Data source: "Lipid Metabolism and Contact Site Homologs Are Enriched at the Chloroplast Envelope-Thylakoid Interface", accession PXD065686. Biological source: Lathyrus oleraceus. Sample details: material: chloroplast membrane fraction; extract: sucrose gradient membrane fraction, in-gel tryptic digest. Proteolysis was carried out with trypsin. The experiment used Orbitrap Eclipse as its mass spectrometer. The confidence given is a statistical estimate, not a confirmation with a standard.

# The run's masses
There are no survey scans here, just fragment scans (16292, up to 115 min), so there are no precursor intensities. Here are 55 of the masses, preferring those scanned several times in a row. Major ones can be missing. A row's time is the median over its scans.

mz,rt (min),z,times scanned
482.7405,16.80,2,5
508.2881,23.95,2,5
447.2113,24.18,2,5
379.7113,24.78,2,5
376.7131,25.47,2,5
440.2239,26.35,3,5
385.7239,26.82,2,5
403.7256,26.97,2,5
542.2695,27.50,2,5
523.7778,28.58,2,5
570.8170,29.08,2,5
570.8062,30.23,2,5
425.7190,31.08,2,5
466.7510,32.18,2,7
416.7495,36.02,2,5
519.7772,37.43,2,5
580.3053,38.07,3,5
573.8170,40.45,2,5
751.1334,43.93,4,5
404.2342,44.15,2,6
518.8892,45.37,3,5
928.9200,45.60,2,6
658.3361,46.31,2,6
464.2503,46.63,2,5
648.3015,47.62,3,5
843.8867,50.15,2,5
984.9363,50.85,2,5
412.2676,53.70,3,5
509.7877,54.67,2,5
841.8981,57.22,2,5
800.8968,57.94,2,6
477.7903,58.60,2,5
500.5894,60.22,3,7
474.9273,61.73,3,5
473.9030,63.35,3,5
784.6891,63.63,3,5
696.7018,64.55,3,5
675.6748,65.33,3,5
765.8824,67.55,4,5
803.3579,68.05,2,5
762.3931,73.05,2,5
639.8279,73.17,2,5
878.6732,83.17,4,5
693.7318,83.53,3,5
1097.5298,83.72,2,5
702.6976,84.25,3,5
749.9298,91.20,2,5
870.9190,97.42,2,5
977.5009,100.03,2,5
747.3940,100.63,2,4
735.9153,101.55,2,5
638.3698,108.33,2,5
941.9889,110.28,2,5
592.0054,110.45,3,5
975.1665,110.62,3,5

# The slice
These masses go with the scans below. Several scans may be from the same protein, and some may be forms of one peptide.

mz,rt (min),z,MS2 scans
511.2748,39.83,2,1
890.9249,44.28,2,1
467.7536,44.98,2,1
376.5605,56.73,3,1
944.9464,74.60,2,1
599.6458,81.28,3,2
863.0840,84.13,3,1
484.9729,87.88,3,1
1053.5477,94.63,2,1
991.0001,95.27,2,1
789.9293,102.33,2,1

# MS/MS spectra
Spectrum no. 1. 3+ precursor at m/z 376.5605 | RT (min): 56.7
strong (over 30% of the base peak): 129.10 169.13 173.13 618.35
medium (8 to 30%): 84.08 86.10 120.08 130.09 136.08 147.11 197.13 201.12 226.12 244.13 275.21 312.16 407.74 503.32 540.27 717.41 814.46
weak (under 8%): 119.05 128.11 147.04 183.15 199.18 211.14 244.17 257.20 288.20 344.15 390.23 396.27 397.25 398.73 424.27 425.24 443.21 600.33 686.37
Peak labels: 84.08 imm(K-17); 86.10 imm(L/I); 129.10 y(1)-18; 130.09 y(1)-17; 147.11 y(1); 169.13 int PV-28; 173.13 a(2); 183.15 int LP-28; 197.13 int PV; 201.12 b(2); 211.14 int LP; 244.13 int DK; 257.20 y(2)-18; 275.21 y(2); 312.16 int PVD; 344.15 int DLD; 390.23 y(3); 398.73 y(7)-18^2+; 407.74 y(7)^2+; 425.24 int LPVD; 443.21 int VDLD; 503.32 y(4); 540.27 int PVDLD; 600.33 y(5)-18; 618.35 y(5); 717.41 y(6); 814.46 y(7)
Peptide matches: {"SLLPVDLDKK": "99%"}
Protein: Canalicular multispecific organic anion transporter 1 (KIW84_013641, A0A9D5GY39)

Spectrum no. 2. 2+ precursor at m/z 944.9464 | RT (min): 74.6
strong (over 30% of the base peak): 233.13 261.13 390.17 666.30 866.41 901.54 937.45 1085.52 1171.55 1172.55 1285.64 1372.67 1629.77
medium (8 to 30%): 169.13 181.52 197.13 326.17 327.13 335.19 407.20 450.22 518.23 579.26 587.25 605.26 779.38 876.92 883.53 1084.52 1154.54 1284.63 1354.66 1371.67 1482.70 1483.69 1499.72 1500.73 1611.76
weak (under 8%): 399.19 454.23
Peak labels: 197.13 b(2)-64; 233.13 a(2); 261.13 b(2); 326.17 b(3)-64; 335.19 y(3); 390.17 b(3); 450.22 y(4); 454.23 b(4)-64; 518.23 b(4); 579.26 y(5); 587.25 b(5)-18; 605.26 b(5); 666.30 y(6); 779.38 y(7); 866.41 y(8); 937.45 y(9); 1084.52 y(10); 1085.52 y(10) M+1; 1171.55 y(11); 1284.63 y(12); 1371.67 y(13); 1482.70 y(14)-17; 1499.72 y(14); 1611.76 y(15)-17
Peptide matches: {"M(ox)IEQSLSFASLSEDSTK": "99%"}
Protein: Tocopherol O-methyltransferase (KIW84_060660, A0A9D4W3I7)

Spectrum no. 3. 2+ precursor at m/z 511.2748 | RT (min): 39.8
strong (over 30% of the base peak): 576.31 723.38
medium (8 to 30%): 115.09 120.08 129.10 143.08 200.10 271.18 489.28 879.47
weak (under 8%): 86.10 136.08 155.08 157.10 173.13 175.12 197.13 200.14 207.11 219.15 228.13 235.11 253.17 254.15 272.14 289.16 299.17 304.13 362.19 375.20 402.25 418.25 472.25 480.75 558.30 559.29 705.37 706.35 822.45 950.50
Peak labels: 86.10 imm(L/I); 115.09 a(2); 120.08 imm(F); 129.10 int GV-28; 143.08 b(2); 157.10 int GV; 175.12 y(1); 200.10 b(3); 200.14 int IN-28; 207.11 int FS-28; 228.13 int IN; 235.11 int FS; 271.18 a(4); 272.14 y(2)-17; 289.16 y(2); 299.17 b(4); 362.19 y(6)^2+; 375.20 int AGVF; 402.25 y(3); 472.25 y(4)-17; 489.28 y(4); 558.30 y(5)-18; 559.29 y(5)-17; 576.31 y(5); 705.37 y(6)-18; 706.35 y(6)-17; 723.38 y(6); 822.45 y(7); 879.47 y(8); 950.50 y(9)
Peptide matches: {"AAGVFSSINR": "99%"}
Protein: DUF1995 domain-containing protein (KIW84_064050, A0A9D5A7L0)

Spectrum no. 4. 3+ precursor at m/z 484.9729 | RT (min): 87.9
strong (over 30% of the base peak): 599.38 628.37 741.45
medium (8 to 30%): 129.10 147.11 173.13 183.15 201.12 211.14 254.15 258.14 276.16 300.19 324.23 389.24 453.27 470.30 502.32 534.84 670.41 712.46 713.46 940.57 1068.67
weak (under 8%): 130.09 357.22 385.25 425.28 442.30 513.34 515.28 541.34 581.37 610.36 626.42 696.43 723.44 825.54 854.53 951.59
Peak labels: 129.10 y(1)-18; 130.09 y(1)-17; 147.11 y(1); 173.13 a(2); 183.15 int IP-28; 201.12 b(2); 211.14 int IP; 254.15 b(3)-18; 258.14 y(2)-18; 276.16 y(2); 300.19 y(5)^2+; 324.23 int IIP; 385.25 b(4); 389.24 y(3); 453.27 int PLLE; 470.30 int IKDI; 502.32 y(4); 513.34 b(5); 534.84 y(9)^2+; 581.37 y(5)-18; 599.38 y(5); 610.36 b(6)-18; 628.37 b(6); 670.41 y(12)^2+; 712.46 y(6); 713.46 a(7); 723.44 b(7)-18; 741.45 b(7); 825.54 y(7); 854.53 b(8); 940.57 y(8); 951.59 b(9); 1068.67 y(9)
Peptide matches: {"ISAIKDIIPLLEK": "99%"}
Protein: RuBisCO large subunit-binding protein subunit alpha, chloroplastic (P08926)

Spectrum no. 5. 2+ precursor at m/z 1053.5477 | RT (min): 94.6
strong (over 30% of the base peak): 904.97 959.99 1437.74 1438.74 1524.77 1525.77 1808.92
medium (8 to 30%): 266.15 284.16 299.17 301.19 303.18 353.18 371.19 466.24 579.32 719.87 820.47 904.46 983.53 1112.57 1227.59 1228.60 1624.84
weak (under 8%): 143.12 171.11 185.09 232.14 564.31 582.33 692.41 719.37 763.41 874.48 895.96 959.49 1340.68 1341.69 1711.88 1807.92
Peak labels: 143.12 a(2); 171.11 b(2); 185.09 int PS; 232.14 y(2); 266.15 int PSV-18; 284.16 int PSV; 299.17 b(3); 303.18 y(3); 371.19 int PSVS; 466.24 y(4); 564.31 b(6)-18; 579.32 y(5); 582.33 b(6); 692.41 y(6); 719.37 y(13)^2+; 820.47 y(8); 895.96 y(17)-17^2+; 904.46 y(17)^2+; 959.49 y(18)-18^2+; 959.99 y(18)-17^2+; 983.53 y(9); 1112.57 y(10); 1227.59 y(11); 1228.60 y(11) M+1; 1340.68 y(12); 1341.69 y(12) M+1; 1437.74 y(13); 1524.77 y(14); 1807.92 y(17)
Peptide matches: {"VAQPSVSPLDEYGALIYAGR": "99%"}
Protein: Inactive ATP-dependent zinc metalloprotease FTSHI 4 (KIW84_051984, A0A9D4WMH4)

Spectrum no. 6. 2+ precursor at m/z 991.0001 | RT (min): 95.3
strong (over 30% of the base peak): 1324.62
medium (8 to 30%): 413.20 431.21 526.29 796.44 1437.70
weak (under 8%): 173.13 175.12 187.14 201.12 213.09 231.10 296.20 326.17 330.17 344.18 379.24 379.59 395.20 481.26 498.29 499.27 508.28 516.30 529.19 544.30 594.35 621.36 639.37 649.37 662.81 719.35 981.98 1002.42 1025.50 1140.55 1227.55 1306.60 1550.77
Peak labels: 173.13 a(2); 175.12 y(1); 201.12 b(2); 213.09 int ET-18; 231.10 int ET; 326.17 int LET-18; 330.17 b(3); 344.18 int LET; 413.20 b(4)-18; 431.21 b(4); 516.30 a(5); 526.29 b(5)-18; 529.19 int PSDND; 544.30 b(5); 639.37 b(6)-18; 649.37 y(5); 662.81 y(11)^2+; 719.35 y(12)^2+; 796.44 y(6); 1025.50 y(8); 1227.55 y(10); 1306.60 y(11)-18; 1324.62 y(11); 1437.70 y(12); 1550.77 y(13)
Peptide matches: {"SLETILPSDNDFPYTIR": "99%"}
Protein: polyribonucleotide nucleotidyltransferase (KIW84_032907, A0A9D5B2D4)

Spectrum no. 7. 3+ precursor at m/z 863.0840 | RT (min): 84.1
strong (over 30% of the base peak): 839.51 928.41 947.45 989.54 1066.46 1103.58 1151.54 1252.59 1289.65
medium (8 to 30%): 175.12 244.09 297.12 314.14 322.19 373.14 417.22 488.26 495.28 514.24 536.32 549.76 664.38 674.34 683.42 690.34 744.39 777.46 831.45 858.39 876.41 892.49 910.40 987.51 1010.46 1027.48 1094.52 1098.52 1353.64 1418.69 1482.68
Peak labels: 175.12 y(1); 244.09 int EN; 297.12 b(3)-17; 314.14 b(3); 322.19 y(2); 495.28 y(8)^2+; 536.32 y(4); 664.38 y(5); 777.46 y(6); 892.49 y(7); 910.40 b(11)-18; 928.41 b(11); 989.54 y(8); 1010.46 b(12)-17; 1027.48 b(12); 1098.52 b(13); 1103.58 y(9); 1151.54 b(14)-18; 1289.65 y(11); 1418.69 y(12)
Peptide matches: {"QGQLGGGSDGAVAAEGENPDLQTLFR": "99%"}
Protein: Canalicular multispecific organic anion transporter 1 (KIW84_013641, A0A9D5GY39)

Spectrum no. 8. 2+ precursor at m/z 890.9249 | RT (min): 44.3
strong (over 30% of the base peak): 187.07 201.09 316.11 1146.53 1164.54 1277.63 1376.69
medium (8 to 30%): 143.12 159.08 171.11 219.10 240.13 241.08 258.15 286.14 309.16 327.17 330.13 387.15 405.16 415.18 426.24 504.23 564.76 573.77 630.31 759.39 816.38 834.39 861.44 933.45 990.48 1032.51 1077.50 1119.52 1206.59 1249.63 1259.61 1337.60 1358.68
Peak labels: 143.12 a(2); 159.08 int GE-28; 171.11 b(2); 187.07 int GE; 201.09 y(2)-18; 219.10 y(2); 240.13 b(3)-18; 258.15 b(3); 286.14 int VGE; 316.11 int GEE; 327.17 b(4)-18; 330.13 y(3)-18; 387.15 y(4)-18; 405.16 y(4); 415.18 int VGEE; 426.24 b(5)-18; 504.23 y(5); 573.77 b(12)-18^2+; 630.31 b(13)-18^2+; 861.44 b(9); 990.48 b(10); 1077.50 b(11); 1146.53 b(12)-18; 1164.54 b(12); 1249.63 a(13); 1259.61 b(13)-18; 1277.63 b(13); 1337.60 y(13); 1358.68 b(14)-18; 1376.69 b(14)
Peptide matches: {"AVSSVSSKDESSLVGEEA": "99%"}
Protein: polyribonucleotide nucleotidyltransferase (KIW84_032907, A0A9D5B2D4)

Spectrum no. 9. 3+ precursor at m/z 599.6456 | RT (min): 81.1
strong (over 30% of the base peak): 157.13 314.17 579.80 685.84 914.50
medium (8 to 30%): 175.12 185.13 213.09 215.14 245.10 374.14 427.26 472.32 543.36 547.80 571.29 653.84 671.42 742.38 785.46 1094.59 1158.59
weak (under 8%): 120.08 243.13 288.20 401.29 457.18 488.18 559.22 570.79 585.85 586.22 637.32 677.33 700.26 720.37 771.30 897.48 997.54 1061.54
Peak labels: 157.13 a(2); 175.12 y(1); 185.13 b(2); 213.09 int PD; 215.14 int IE-28; 243.13 int IE; 245.10 int PM(ox); 288.20 y(2); 314.17 b(3); 374.14 int PM(ox)E; 401.29 y(3); 427.26 b(4); 457.18 int PDPM(ox); 472.32 y(4); 488.18 int PM(ox)EN; 543.36 y(5); 547.80 y(11)-64^2+; 559.22 int PM(ox)ENA; 570.79 y(11)-18^2+; 571.29 y(11)-17^2+; 579.80 y(11)^2+; 586.22 int PDPM(ox)E; 637.32 y(12)^2+; 653.84 y(13)-64^2+; 671.42 y(7); 677.33 y(13)-17^2+; 685.84 y(13)^2+; 700.26 int PDPM(ox)EN; 742.38 y(14)^2+; 785.46 y(8); 897.48 y(9)-17; 914.50 y(9); 997.54 y(10)-64; 1061.54 y(10); 1094.59 y(11)-64; 1158.59 y(11)
Peptide matches: {"AIELPDPM(ox)ENAGAALIR": "99%"}
Protein: RuBisCO large subunit-binding protein subunit alpha, chloroplastic (P08926)

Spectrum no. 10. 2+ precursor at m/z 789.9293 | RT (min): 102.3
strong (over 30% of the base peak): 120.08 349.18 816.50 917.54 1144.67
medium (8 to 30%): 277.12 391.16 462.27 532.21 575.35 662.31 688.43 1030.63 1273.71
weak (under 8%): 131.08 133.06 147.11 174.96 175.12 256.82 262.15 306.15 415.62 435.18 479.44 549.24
Peak labels: 120.08 imm(F); 131.08 a(2); 175.12 y(1); 262.15 y(2); 277.12 int FE; 306.15 b(3); 349.18 y(3); 391.16 int FEN; 435.18 b(4); 462.27 y(4); 532.21 b(5)-17; 549.24 b(5); 575.35 y(5); 662.31 b(6); 688.43 y(6); 816.50 y(7); 917.54 y(8); 1030.63 y(9); 1144.67 y(10); 1273.71 y(11)
Peptide matches: {"SAFENLTQLLISSR": "99%"}
Protein: Canalicular multispecific organic anion transporter 1 (KIW84_013641, A0A9D5GY39)

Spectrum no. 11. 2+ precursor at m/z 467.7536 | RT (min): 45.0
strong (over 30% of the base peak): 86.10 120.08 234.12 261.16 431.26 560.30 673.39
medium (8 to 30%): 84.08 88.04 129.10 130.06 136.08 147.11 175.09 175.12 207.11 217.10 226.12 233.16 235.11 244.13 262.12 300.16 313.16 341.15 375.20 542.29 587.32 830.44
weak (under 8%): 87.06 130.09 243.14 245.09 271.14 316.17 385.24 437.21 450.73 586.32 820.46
Peak labels: 84.08 imm(K-17); 86.10 imm(L/I); 87.06 a(1); 120.08 imm(F); 129.10 y(1)-18; 130.09 y(1)-17; 147.11 y(1); 234.12 a(2); 243.14 int IE; 244.13 y(2)-17; 245.09 b(2)-17; 261.16 y(2); 262.12 b(2); 300.16 int IEG; 375.20 b(3); 431.26 y(4); 542.29 y(5)-18; 560.30 y(5); 673.39 y(6); 820.46 y(7)
Peptide matches: {"NFIEGLNK": "99%"}
Protein: superoxide dismutase (KIW84_053281, A0A9D4WUN8)

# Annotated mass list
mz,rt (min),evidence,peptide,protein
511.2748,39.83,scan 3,AAGVFSSINR,DUF1995 domain-containing protein (A0A9D5A7L0)
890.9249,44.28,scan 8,AVSSVSSKDESSLVGEEA,polyribonucleotide nucleotidyltransferase (A0A9D5B2D4)
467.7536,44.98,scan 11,NFIEGLNK,superoxide dismutase (A0A9D4WUN8)
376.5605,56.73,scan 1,SLLPVDLDKK,Canalicular multispecific organic anion transporter 1 (A0A9D5GY39)
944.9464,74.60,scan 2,M(ox)IEQSLSFASLSEDSTK,Tocopherol O-methyltransferase (A0A9D4W3I7)
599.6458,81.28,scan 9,AIELPDPM(ox)ENAGAALIR,"RuBisCO large subunit-binding protein subunit alpha, chloroplastic (P08926)"
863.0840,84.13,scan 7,QGQLGGGSDGAVAAEGENPDLQTLFR,Canalicular multispecific organic anion transporter 1 (A0A9D5GY39)
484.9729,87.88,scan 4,ISAIKDIIPLLEK,"RuBisCO large subunit-binding protein subunit alpha, chloroplastic (P08926)"
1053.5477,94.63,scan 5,VAQPSVSPLDEYGALIYAGR,Inactive ATP-dependent zinc metalloprotease FTSHI 4 (A0A9D4WMH4)
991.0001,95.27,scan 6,SLETILPSDNDFPYTIR,polyribonucleotide nucleotidyltransferase (A0A9D5B2D4)
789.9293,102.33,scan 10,SAFENLTQLLISSR,Canalicular multispecific organic anion transporter 1 (A0A9D5GY39)

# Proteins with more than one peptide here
- Scans 1, 7 and 10: 3 peptides of Canalicular multispecific organic anion transporter 1 (KIW84_013641, A0A9D5GY39). These scans cover residues 74-109 and 341-354 of its 753 residues.
- Scans 4 and 9: 2 peptides of RuBisCO large subunit-binding protein subunit alpha, chloroplastic (P08926). These scans cover residues 104-120 and 272-284 of its 587 residues.
- Scans 6 and 8: 2 peptides of polyribonucleotide nucleotidyltransferase (KIW84_032907, A0A9D5B2D4). These scans cover residues 540-556 and 919-936 of its 936 residues.